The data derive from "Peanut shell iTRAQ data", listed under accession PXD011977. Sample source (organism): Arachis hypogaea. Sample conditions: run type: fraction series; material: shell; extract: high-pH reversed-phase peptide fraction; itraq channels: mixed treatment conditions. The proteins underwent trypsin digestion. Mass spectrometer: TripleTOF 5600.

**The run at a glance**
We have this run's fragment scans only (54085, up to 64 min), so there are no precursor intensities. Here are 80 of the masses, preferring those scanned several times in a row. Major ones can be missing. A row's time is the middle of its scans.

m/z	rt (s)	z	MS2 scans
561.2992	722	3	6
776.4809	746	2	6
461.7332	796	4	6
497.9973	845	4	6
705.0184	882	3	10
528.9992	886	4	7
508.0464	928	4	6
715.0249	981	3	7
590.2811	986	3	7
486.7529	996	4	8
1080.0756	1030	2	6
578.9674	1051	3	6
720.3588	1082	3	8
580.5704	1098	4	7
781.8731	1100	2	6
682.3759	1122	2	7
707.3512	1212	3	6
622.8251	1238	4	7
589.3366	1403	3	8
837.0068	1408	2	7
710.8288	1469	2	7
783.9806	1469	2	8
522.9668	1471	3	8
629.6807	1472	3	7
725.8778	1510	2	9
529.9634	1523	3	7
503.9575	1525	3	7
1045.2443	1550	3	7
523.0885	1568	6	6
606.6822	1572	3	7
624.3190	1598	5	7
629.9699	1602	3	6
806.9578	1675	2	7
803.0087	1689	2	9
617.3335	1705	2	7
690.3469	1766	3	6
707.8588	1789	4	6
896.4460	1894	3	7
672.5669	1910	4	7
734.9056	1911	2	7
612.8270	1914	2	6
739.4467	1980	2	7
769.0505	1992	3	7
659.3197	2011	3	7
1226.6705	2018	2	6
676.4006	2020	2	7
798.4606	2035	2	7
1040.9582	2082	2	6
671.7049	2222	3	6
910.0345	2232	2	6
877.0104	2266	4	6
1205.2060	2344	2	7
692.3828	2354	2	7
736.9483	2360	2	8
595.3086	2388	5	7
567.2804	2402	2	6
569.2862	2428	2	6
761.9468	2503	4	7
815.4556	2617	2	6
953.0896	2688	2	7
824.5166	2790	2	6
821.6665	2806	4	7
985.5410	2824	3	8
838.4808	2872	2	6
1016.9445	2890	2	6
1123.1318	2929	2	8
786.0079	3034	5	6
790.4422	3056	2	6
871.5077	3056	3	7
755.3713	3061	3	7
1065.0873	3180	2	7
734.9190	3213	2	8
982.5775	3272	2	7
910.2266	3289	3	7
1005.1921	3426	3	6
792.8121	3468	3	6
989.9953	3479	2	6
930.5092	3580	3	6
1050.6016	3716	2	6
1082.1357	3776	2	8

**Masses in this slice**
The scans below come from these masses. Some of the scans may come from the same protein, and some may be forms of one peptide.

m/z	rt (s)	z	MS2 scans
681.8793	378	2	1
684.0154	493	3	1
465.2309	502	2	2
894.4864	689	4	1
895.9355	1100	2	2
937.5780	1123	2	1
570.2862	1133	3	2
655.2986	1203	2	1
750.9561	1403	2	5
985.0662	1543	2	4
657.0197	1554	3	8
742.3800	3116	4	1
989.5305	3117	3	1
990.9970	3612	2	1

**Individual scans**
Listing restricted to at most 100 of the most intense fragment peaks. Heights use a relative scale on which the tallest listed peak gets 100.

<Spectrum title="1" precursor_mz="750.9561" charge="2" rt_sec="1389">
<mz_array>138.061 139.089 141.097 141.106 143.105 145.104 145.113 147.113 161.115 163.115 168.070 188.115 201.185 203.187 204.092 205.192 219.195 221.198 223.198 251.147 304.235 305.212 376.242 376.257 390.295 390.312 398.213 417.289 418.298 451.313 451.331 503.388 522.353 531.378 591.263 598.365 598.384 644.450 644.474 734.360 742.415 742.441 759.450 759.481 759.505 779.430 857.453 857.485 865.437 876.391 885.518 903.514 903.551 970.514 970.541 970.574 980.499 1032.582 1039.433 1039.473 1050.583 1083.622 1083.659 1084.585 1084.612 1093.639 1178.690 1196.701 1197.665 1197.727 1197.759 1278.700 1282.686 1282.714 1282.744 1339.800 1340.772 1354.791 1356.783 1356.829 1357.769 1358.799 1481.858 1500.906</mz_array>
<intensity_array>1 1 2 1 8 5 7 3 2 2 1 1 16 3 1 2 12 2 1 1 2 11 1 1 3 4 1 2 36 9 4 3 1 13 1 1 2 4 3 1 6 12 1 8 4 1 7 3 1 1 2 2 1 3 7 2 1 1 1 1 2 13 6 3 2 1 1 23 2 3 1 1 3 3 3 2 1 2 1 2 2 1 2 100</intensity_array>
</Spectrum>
Fragment ions:
- 451.31: y1 +K(+304.21)
- 598.38: y2 +F
- 742.44: y4 +GS
- 857.45: y5 +D
- 970.54: y6 +I
- 1083.62: y7 +I
- 418.30: b1 +(+304.21)-I
- 531.38: b2 +I
- 644.47: b3 +I
- 759.48: b4 +D
- 903.55: b6 +GS
- 885.52: b6-H2O
- 390.30: a1
- 503.39: a2
- 305.21: tag ion
Likeliest peptide: (+304.21)-IIIDGSFK(+304.21) [secure, 99%]

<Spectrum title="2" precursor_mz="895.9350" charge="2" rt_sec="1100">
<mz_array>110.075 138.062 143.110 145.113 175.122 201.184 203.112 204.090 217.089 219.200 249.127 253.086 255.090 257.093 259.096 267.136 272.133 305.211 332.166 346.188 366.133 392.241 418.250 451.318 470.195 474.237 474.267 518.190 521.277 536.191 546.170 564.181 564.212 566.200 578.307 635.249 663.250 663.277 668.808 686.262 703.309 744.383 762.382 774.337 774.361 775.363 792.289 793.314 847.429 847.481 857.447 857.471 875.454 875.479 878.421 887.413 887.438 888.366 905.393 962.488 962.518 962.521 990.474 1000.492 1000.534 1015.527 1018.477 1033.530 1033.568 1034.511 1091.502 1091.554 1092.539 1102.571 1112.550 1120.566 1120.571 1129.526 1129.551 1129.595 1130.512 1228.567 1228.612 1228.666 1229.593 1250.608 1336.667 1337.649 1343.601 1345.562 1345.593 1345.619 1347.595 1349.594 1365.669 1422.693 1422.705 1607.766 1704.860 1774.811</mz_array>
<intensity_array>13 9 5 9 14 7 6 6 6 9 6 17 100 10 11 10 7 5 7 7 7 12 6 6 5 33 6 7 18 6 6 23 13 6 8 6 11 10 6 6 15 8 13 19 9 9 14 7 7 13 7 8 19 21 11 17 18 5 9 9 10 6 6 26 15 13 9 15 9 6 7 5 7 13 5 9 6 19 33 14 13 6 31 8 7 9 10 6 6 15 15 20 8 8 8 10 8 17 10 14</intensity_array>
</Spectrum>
Fragment ions:
- 267.14: y2 +TF
- 392.24: b1 +(+304.21)-S
- 521.28: b2 +E
- 578.31: b3 +G
- 762.38: b5 +PS
- 875.48: b6 +I
- 962.52: b7 +S
- 1033.53: b8 +A
- 1120.57: b9 +S
- 1336.67: b11 +ES
- 249.13: y2-H2O
- 744.38: b5-H2O
- 857.47: b6-H2O
- 1015.53: b8-H2O
- 1102.57: b9-H2O
- 1607.77: b14-H2O
- 847.48: a6
- 887.41: precursor-NH3^2
- 305.21: tag ion
Likeliest peptide: (+304.21)-SEGPSISASESSTTF [secure, 99%]

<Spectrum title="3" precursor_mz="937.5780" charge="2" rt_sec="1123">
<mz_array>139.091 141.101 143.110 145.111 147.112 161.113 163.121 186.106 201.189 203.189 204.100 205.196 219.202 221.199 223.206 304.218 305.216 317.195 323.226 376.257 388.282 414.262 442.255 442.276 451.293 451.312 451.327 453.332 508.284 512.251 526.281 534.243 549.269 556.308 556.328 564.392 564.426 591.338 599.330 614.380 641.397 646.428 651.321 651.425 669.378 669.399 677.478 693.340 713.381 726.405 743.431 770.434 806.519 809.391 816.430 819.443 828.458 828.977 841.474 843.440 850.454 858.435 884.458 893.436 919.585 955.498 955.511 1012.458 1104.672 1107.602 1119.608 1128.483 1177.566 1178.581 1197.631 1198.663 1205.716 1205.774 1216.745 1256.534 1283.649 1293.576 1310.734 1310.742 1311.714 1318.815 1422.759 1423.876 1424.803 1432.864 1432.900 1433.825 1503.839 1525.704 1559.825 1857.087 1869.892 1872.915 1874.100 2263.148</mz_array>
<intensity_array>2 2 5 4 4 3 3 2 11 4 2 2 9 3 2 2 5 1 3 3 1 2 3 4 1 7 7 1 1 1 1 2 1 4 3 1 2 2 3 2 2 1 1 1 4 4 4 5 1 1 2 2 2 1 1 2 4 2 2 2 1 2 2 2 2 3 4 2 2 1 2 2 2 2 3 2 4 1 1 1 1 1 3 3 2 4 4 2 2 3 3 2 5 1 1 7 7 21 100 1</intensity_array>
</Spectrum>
Fragment ions:
- 451.31: y1 +K(+304.21)
- 564.39: y2 +I
- 677.48: y3 +L
- 806.52: y4 +E
- 919.59: y5 +I
- 1104.67: y7 +AN
- 1205.72: y8 +T
- 1318.82: y9 +I
- 1432.86: y10 +N
- 442.28: b1 +(+304.21)-H
- 556.31: b2 +N
- 669.40: b3 +I
- 770.43: b4 +T
- 841.47: b5 +A
- 955.51: b6 +N
- 1197.63: b8 +IE
- 599.33: b8^2
- 1310.73: b9 +L
- 451.29: y5-H2O^2
- 526.28: b7-NH3^2
- 641.40: a3
- 1874.10: precursor
Likeliest peptide: (+304.21)-HNITANIELIK(+304.21) [probable, 90%]

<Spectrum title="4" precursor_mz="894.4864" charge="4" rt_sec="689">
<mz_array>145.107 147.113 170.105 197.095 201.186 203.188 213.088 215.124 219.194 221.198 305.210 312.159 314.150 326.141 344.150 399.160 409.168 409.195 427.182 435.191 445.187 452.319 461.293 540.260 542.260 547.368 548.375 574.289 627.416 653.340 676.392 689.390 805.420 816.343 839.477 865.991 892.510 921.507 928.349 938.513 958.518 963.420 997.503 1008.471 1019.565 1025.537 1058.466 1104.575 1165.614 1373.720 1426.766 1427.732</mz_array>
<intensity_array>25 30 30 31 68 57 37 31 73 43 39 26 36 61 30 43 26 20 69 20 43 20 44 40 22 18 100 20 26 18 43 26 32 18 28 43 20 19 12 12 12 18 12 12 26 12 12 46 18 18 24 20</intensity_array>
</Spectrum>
Fragment ions:
- 548.38: y2 +PK(+304.21)
- 892.51: y6
- 1104.58: y8 +PD
- 865.99: y11^2 +PPK(+304.21)
- 344.15: b3 +(+42.01)-ATE
- 445.19: b4 +T
- 921.51: y12-H2O^2
- 197.10: b2-H2O
- 326.14: b3-H2O
- 427.18: b4-H2O
- 540.26: b5-H2O
- 627.42: int PPK(+304.21)
- 676.39: int ENK(+304.21)
- 305.21: tag ion
Likeliest peptide: (+42.01)-ATETLEENK(+304.21)PQQEPPK(+304.21)PDADSAPK(+304.21) [probable, 90%]

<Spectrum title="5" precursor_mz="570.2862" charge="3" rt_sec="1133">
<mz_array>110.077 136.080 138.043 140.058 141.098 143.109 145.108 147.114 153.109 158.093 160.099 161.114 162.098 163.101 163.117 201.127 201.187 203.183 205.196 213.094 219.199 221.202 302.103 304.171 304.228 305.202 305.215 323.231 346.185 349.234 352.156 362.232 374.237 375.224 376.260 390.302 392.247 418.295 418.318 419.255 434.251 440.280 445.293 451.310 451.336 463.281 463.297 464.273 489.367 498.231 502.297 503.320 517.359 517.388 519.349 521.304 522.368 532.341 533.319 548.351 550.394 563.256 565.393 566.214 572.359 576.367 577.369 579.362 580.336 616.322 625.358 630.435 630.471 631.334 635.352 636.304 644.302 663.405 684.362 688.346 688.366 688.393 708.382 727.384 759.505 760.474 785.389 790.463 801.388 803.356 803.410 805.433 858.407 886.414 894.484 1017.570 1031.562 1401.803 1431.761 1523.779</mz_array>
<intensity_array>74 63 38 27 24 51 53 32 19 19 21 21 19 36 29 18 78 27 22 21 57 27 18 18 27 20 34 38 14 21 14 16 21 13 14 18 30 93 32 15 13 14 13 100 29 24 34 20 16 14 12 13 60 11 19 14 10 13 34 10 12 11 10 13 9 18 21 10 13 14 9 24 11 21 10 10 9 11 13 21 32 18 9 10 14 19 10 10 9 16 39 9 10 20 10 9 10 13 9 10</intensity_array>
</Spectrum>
Fragment ions: nothing assigned
Likeliest peptide: not identified

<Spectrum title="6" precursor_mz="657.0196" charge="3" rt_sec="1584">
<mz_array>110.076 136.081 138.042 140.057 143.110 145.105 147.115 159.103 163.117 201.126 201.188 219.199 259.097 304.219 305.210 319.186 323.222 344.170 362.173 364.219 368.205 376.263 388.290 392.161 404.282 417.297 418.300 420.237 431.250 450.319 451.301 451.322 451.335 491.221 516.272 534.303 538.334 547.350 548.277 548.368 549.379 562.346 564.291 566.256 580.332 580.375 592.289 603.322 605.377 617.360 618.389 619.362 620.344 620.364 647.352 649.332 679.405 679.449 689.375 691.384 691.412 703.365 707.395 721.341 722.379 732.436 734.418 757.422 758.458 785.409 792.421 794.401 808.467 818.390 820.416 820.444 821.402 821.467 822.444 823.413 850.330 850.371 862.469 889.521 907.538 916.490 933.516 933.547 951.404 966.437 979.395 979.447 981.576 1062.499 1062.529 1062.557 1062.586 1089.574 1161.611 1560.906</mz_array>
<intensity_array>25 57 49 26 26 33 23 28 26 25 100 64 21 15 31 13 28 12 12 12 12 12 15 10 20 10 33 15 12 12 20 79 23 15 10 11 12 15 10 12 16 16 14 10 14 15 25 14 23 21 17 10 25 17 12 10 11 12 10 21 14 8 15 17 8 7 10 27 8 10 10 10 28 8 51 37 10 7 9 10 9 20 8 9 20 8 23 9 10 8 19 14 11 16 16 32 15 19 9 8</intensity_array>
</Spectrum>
Fragment ions:
- 451.32: y1 +K(+304.21)
- 808.47: y4 +EVE
- 907.54: y5 +V
- 418.30: b1 +(+304.21)-I
- 620.36: b3 +SD
- 691.38: b4 +A
- 820.44: b5 +E
- 933.52: b6 +L
- 1062.56: b7 +E
- 1161.61: b8 +V
- 562.35: y2-H2O
- 889.52: y5-H2O
- 305.21: tag ion
Likeliest peptide: (+304.21)-ISDAELEVEVEK(+304.21) [secure, 99%]

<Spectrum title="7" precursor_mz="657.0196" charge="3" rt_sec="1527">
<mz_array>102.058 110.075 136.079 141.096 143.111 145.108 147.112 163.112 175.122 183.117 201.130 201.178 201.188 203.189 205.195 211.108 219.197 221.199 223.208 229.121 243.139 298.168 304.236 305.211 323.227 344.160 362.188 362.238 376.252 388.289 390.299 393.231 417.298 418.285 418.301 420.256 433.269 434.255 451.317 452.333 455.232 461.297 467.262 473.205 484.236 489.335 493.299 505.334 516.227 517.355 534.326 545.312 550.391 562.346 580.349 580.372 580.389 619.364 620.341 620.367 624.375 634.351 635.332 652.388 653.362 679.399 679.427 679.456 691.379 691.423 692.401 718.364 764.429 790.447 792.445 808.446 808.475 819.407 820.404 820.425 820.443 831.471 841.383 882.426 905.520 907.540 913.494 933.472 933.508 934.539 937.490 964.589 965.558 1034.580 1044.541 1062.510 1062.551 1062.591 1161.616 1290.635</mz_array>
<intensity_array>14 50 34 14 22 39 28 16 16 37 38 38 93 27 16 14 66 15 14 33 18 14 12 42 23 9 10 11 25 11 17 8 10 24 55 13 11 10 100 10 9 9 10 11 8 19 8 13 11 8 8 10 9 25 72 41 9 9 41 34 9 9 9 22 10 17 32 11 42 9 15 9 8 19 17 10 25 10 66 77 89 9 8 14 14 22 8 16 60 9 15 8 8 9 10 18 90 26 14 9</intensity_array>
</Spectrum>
The same precursor as scan 6. The peaks in common include that scan's b4, b5, b6, b7, b8, y1, y4 and y5.
Fragment ions:
- 451.32: y1 +K(+304.21)
- 580.37: y2 +E
- 679.43: y3 +V
- 808.48: y4 +E
- 907.54: y5 +V
- 418.30: b1 +(+304.21)-I
- 505.33: b2 +S
- 620.37: b3 +D
- 691.38: b4 +A
- 820.44: b5 +E
- 933.51: b6 +L
- 1062.55: b7 +E
- 1161.62: b8 +V
- 562.35: y2-H2O
- 790.45: y4-H2O
- 1044.54: b7-H2O
- 390.30: a1
- 792.45: a5
- 905.52: a6
- 305.21: tag ion
Likeliest peptide: (+304.21)-ISDAELEVEVEK(+304.21) [secure, 99%]

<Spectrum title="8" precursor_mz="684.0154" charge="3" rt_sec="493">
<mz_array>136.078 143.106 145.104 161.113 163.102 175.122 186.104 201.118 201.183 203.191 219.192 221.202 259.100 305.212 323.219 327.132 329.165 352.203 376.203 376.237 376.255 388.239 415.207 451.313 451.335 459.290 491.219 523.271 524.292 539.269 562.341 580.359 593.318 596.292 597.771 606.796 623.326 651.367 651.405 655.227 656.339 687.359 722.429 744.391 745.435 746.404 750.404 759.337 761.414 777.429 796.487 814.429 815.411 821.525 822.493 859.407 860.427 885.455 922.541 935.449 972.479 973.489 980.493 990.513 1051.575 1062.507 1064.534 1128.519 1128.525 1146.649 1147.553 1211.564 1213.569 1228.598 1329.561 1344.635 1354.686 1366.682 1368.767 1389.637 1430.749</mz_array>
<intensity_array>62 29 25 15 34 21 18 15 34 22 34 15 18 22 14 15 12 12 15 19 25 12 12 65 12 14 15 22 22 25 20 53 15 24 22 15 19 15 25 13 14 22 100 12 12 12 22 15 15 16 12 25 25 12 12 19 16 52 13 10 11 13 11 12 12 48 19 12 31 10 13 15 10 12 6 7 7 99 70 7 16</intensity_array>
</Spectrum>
Fragment ions:
- 451.31: y1 +K(+304.21)
- 580.36: y2 +E
- 651.41: y3 +A
- 722.43: y4 +A
- 922.54: y6 +TV
- 1051.58: y7 +E
- 376.26: b1 +(+304.21)-A
- 885.46: b5
- 1128.53: b7 +NE
- 562.34: y2-H2O
- 750.40: b4-CH4SO
- 1064.53: b7-CH4SO
- 1211.56: b8-H2O
- 136.08: imm(Y)
- 305.21: tag ion
Likeliest peptide: (+304.21)-AM(+15.99)YQANETVAAEK(+304.21) [secure, 99%]

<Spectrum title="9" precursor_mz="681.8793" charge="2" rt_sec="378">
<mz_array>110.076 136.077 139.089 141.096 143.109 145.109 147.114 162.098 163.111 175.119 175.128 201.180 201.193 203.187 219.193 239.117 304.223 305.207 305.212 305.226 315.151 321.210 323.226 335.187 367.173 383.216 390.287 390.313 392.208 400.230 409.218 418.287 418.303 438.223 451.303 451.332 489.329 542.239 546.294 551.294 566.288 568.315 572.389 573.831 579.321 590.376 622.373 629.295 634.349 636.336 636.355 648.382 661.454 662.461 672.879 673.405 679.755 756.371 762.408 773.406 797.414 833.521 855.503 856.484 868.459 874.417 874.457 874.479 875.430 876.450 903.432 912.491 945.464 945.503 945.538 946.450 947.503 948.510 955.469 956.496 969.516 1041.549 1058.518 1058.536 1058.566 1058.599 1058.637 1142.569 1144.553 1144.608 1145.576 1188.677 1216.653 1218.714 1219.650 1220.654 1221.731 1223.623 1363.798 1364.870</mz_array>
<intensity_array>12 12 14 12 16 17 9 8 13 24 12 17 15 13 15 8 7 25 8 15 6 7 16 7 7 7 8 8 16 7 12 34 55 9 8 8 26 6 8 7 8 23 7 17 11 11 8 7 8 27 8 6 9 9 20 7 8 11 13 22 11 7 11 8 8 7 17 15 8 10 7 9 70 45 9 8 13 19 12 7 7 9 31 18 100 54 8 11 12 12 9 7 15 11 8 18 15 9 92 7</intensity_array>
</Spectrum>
Fragment ions:
- 175.12: y1 +R
- 409.22: y3 +YA
- 579.32: y5 +AV
- 636.36: y6 +G
- 773.41: y7 +H
- 874.46: y8 +T
- 945.50: y9 +A
- 418.30: b1 +(+304.21)-I
- 489.33: b2 +A
- 590.38: b3 +T
- 855.50: b6 +HGA
- 1188.68: b9 +VYA
- 756.37: y7-NH3
- 672.88: precursor-H2O^2
- 136.08: imm(Y)
- 305.21: tag ion
Likeliest peptide: (+304.21)-IATHGAVYAR [secure, 99%]

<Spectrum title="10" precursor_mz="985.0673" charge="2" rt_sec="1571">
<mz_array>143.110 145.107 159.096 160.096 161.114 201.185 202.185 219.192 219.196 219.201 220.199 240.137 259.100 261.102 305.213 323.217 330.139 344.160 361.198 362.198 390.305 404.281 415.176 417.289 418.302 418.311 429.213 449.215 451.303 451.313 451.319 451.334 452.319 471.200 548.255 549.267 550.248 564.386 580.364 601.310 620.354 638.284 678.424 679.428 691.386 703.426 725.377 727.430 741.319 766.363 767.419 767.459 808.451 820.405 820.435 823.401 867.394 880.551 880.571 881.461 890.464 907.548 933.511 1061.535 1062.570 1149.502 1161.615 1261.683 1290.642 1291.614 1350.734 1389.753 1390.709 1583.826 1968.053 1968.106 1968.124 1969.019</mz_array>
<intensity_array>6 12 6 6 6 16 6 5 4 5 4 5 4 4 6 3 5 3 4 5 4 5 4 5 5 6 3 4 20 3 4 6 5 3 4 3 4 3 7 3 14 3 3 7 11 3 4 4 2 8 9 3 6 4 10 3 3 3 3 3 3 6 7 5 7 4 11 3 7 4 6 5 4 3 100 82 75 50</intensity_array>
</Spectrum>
The same neutral mass as scan 6, at another charge and at about the same time. The peaks in common include that scan's b3, b4, b5, b6, b7, b8, y1 and y5.
Fragment ions:
- 451.32: y1 +K(+304.21)
- 580.36: y2 +E
- 679.43: y3 +V
- 907.55: y5 +VE
- 418.30: b1 +(+304.21)-I
- 620.35: b3 +SD
- 691.39: b4 +A
- 820.44: b5 +E
- 933.51: b6 +L
- 1062.57: b7 +E
- 1161.62: b8 +V
- 1389.75: b10 +EV
- 1261.68: y8-NH3
- 390.31: a1
- 305.21: tag ion
Likeliest peptide: (+304.21)-ISDAELEVEVEK(+304.21) [probable, 90%]

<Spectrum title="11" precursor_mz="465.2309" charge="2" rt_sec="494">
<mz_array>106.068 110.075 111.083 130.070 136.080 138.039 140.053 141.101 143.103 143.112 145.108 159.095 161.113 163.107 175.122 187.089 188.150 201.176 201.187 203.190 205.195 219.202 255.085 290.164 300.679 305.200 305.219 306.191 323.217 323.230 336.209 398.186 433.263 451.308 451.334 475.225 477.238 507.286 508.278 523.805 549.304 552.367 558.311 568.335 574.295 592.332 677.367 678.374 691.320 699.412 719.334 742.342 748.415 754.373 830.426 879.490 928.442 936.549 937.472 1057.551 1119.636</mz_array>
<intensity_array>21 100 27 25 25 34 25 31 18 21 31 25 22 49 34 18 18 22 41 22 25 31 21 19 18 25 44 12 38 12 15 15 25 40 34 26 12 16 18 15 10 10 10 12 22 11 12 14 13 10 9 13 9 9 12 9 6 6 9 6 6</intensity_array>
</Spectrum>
Fragment ions: nothing assigned
Likeliest peptide: no peptide assigned

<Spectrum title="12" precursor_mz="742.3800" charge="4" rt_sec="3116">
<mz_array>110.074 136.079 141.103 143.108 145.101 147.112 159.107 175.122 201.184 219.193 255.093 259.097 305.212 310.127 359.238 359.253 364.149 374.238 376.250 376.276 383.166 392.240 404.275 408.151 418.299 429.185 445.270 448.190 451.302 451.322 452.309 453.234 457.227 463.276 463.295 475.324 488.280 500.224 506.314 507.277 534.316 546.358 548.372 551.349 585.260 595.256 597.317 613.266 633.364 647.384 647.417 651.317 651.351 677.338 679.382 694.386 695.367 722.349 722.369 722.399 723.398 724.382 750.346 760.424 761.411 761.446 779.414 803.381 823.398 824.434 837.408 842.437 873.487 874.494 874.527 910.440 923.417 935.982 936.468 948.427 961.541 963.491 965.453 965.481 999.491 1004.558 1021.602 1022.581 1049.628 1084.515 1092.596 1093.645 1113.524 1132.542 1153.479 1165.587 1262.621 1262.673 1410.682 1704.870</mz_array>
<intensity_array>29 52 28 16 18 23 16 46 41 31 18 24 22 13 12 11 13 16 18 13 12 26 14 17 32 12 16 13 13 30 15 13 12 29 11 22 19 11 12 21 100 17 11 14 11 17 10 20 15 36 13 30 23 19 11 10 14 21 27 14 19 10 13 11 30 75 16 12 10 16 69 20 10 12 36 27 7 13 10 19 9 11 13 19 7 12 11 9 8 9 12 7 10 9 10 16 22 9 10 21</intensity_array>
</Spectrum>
Fragment ions:
- 175.12: y1 +R
- 359.24: y3 +AL
- 488.28: y4 +E
- 651.35: y5 +Y
- 722.37: y6 +A
- 837.41: y7 +D
- 965.48: y8 +Q
- 1165.59: y10 +SL
- 1262.62: y11 +P
- 392.24: b1 +(+304.21)-S
- 463.28: b2 +A
- 534.32: b3 +A
- 761.45: b5 +LN
- 874.53: b6 +L
- 1021.60: b7 +F
- 779.41: b13^2
- 1704.87: b14 +F
- 948.43: y8-NH3
- 445.27: b2-H2O
- 1004.56: b7-NH3
- 935.98: b16-H2O^2
- 936.47: b16-NH3^2
- 506.31: a3
- 364.15: int AYE
- 429.19: int HGSF
- 613.27: int PSHGSF
- 305.21: tag ion
Likeliest peptide: (+304.21)-SAALNLFAPSHGSFPSLQDAYEALR [secure, 99%]

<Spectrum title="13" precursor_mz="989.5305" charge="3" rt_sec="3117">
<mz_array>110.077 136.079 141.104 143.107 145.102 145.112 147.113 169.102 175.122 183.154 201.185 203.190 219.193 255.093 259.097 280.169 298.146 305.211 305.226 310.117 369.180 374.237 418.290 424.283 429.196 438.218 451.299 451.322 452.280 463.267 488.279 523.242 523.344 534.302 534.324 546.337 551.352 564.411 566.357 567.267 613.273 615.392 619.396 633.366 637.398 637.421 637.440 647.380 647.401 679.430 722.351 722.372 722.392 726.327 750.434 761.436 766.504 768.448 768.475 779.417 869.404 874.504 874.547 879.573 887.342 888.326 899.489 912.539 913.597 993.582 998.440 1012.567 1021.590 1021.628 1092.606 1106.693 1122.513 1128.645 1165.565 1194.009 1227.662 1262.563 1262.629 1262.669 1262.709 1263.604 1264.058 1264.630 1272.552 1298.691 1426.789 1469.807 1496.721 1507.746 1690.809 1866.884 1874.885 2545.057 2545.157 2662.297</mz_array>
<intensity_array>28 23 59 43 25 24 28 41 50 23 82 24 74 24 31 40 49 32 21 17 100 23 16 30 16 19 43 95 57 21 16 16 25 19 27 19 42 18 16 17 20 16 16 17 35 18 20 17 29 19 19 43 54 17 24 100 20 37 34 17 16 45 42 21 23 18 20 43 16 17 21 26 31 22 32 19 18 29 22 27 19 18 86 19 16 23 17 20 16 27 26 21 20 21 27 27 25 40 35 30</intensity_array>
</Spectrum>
Same neutral mass as scan 12, in a different charge state and at about the same time. Recurring here: that scan's b5, b6, b7, b13^2, y1, y4, y10 and y11.
Fragment ions:
- 175.12: y1 +R
- 488.28: y4 +EAL
- 722.39: y6 +AY
- 1165.57: y10
- 1262.63: y11 +P
- 1496.72: y13 +SF
- 1690.81: y15 +HG
- 1874.89: y17 +PS
- 534.32: b3 +(+304.21)-SAA
- 647.40: b4 +L
- 761.44: b5 +N
- 874.55: b6 +L
- 1021.59: b7 +F
- 779.42: b13^2
- 2662.30: b23-NH3
- 305.21: tag ion
Likeliest peptide: (+304.21)-SAALNLFAPSHGSFPSLQDAYEALR [secure, 99%]

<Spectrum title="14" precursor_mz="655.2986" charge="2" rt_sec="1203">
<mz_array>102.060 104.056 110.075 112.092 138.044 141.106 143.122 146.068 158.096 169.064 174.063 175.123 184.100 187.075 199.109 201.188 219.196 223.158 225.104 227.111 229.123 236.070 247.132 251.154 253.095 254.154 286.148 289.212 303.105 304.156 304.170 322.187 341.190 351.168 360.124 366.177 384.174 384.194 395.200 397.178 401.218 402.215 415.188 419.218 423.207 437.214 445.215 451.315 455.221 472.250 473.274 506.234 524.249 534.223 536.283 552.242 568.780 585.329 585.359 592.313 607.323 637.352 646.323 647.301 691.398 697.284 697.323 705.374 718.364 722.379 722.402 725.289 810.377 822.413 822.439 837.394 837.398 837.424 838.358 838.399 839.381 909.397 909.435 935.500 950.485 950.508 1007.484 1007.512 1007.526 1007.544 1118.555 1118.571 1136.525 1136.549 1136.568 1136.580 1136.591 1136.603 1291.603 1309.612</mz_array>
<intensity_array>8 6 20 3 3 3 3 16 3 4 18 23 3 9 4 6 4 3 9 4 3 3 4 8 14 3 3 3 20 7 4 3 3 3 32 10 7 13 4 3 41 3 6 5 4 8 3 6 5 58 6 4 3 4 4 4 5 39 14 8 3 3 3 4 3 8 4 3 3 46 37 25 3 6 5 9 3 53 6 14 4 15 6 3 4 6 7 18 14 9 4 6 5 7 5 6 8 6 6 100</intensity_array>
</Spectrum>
Fragment ions:
- 304.16: y2 +ER
- 401.22: y3 +P
- 472.25: y4 +A
- 585.33: y5 +L
- 722.40: y6 +H
- 837.42: y7 +D
- 419.22: y7^2
- 950.51: y8 +I
- 1007.53: y9 +G
- 1136.57: y10 +E
- 568.78: y10^2
- 303.11: b2 +(+42.01)-ME
- 360.12: b3 +G
- 725.29: b6 +IDH
- 909.40: b8 +LA
- 286.15: y2-H2O
- 384.19: y3-NH3
- 455.22: y4-NH3
- 705.37: y6-NH3
- 1118.56: y10-H2O
- 1309.61: precursor
- 322.19: int HLA
- 366.18: int IDH
- 437.21: int DHLA
Likeliest peptide: (+42.01)-MEGIDHLAPER [secure, 99%]

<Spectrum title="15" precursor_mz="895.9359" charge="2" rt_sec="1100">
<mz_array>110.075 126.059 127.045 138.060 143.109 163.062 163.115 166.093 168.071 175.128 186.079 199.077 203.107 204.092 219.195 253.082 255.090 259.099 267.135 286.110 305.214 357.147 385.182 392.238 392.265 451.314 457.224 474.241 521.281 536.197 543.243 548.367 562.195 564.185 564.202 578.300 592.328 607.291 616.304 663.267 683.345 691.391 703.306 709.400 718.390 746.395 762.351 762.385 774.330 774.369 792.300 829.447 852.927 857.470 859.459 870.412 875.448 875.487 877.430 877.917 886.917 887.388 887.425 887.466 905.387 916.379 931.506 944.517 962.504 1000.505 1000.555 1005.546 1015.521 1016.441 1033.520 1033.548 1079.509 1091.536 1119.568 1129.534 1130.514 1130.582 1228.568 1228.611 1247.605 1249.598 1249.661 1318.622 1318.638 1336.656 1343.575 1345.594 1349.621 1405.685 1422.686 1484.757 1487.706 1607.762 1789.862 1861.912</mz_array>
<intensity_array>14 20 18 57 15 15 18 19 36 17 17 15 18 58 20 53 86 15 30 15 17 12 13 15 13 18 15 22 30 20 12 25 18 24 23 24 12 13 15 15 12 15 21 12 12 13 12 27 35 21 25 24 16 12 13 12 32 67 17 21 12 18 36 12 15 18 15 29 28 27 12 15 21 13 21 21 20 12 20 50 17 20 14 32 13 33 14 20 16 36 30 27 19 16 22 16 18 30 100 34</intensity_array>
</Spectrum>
Same precursor as scan 2 and at about the same time. The peaks in common include scan 2's b2, b3, b5, b6, b7, b8, b11 and y2.
Fragment ions:
- 267.14: y2 +TF
- 916.38: y9
- 392.24: b1 +(+304.21)-S
- 521.28: b2 +E
- 578.30: b3 +G
- 762.39: b5 +PS
- 875.49: b6 +I
- 962.50: b7 +S
- 1033.55: b8 +A
- 1249.60: b10 +SE
- 1336.66: b11 +S
- 857.47: b6-H2O
- 944.52: b7-H2O
- 1015.52: b8-H2O
- 1318.64: b11-H2O
- 1405.69: b12-H2O
- 1607.76: b14-H2O
- 1005.55: a8
- 886.92: precursor-H2O^2
- 887.43: precursor-NH3^2
Likeliest peptide: (+304.21)-SEGPSISASESSTTF [secure, 99%]

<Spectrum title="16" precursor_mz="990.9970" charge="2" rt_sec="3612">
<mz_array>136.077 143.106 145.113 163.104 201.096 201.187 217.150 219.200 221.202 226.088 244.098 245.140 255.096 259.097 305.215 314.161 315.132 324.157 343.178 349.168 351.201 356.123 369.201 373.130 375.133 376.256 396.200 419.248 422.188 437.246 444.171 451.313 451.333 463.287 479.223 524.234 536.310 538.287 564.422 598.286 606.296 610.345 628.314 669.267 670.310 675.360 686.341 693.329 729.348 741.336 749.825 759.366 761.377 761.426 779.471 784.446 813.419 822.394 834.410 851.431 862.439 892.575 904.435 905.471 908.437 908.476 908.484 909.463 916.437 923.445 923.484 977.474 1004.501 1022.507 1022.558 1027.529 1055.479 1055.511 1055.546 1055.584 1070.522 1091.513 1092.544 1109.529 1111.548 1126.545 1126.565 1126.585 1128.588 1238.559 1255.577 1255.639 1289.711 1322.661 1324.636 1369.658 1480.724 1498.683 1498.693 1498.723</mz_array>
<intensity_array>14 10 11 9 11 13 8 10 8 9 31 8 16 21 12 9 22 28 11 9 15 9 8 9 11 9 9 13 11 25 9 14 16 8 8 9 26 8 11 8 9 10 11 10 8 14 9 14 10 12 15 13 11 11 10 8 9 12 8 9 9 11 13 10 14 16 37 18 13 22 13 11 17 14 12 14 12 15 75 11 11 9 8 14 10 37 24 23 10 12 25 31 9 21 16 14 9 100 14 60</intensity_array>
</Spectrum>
Fragment ions: nothing assigned
Likeliest peptide: not identified

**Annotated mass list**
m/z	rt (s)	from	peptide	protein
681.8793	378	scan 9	(+304.21)-IATHGAVYAR	Acyl-coenzyme A oxidase (A0A445ES50)
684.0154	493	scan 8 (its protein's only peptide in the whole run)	(+304.21)-AM(+15.99)YQANETVAAEK(+304.21)	Pentacotripeptide-repeat region of PRORP domain-containing protein (A0A445D5P2) (rests on one peptide)
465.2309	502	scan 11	no label	-
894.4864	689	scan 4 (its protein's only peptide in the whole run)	(+42.01)-ATETLEENK(+304.21)PQQEPPK(+304.21)PDADSAPK(+304.21)	DEK-C domain-containing protein (A0A444XWG3) (rests on one peptide)
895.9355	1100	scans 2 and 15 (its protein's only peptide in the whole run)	(+304.21)-SEGPSISASESSTTF	BZIP domain-containing protein (A0A444YC13) (rests on one peptide)
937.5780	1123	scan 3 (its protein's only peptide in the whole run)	(+304.21)-HNITANIELIK(+304.21)	Enoyl reductase (ER) domain-containing protein (A0A444ZXU4) (rests on one peptide)
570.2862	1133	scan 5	no label	-
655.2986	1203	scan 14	(+42.01)-MEGIDHLAPER	Acyl-coenzyme A oxidase (A0A445ES50)
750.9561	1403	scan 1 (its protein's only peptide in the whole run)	(+304.21)-IIIDGSFK(+304.21)	Uncharacterized protein (A0A445D4G8) (rests on one peptide)
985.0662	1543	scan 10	(+304.21)-ISDAELEVEVEK(+304.21)	accA1
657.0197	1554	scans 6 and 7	(+304.21)-ISDAELEVEVEK(+304.21)	accA1
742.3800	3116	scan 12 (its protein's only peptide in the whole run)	(+304.21)-SAALNLFAPSHGSFPSLQDAYEALR	Dolichyl-diphosphooligosaccharide--protein glycosyltransferase subunit 2 (A0A445EFV7) (rests on one peptide)
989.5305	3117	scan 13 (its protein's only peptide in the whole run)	(+304.21)-SAALNLFAPSHGSFPSLQDAYEALR	Dolichyl-diphosphooligosaccharide--protein glycosyltransferase subunit 2 (A0A445EFV7) (rests on one peptide)
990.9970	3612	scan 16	no label	-

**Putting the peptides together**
- Scans 9 and 14: 2 peptides of Acyl-coenzyme A oxidase (Ahy_A01g002915, A0A445ES50). These scans cover residues 1-11 and 182-191 of its 668 residues.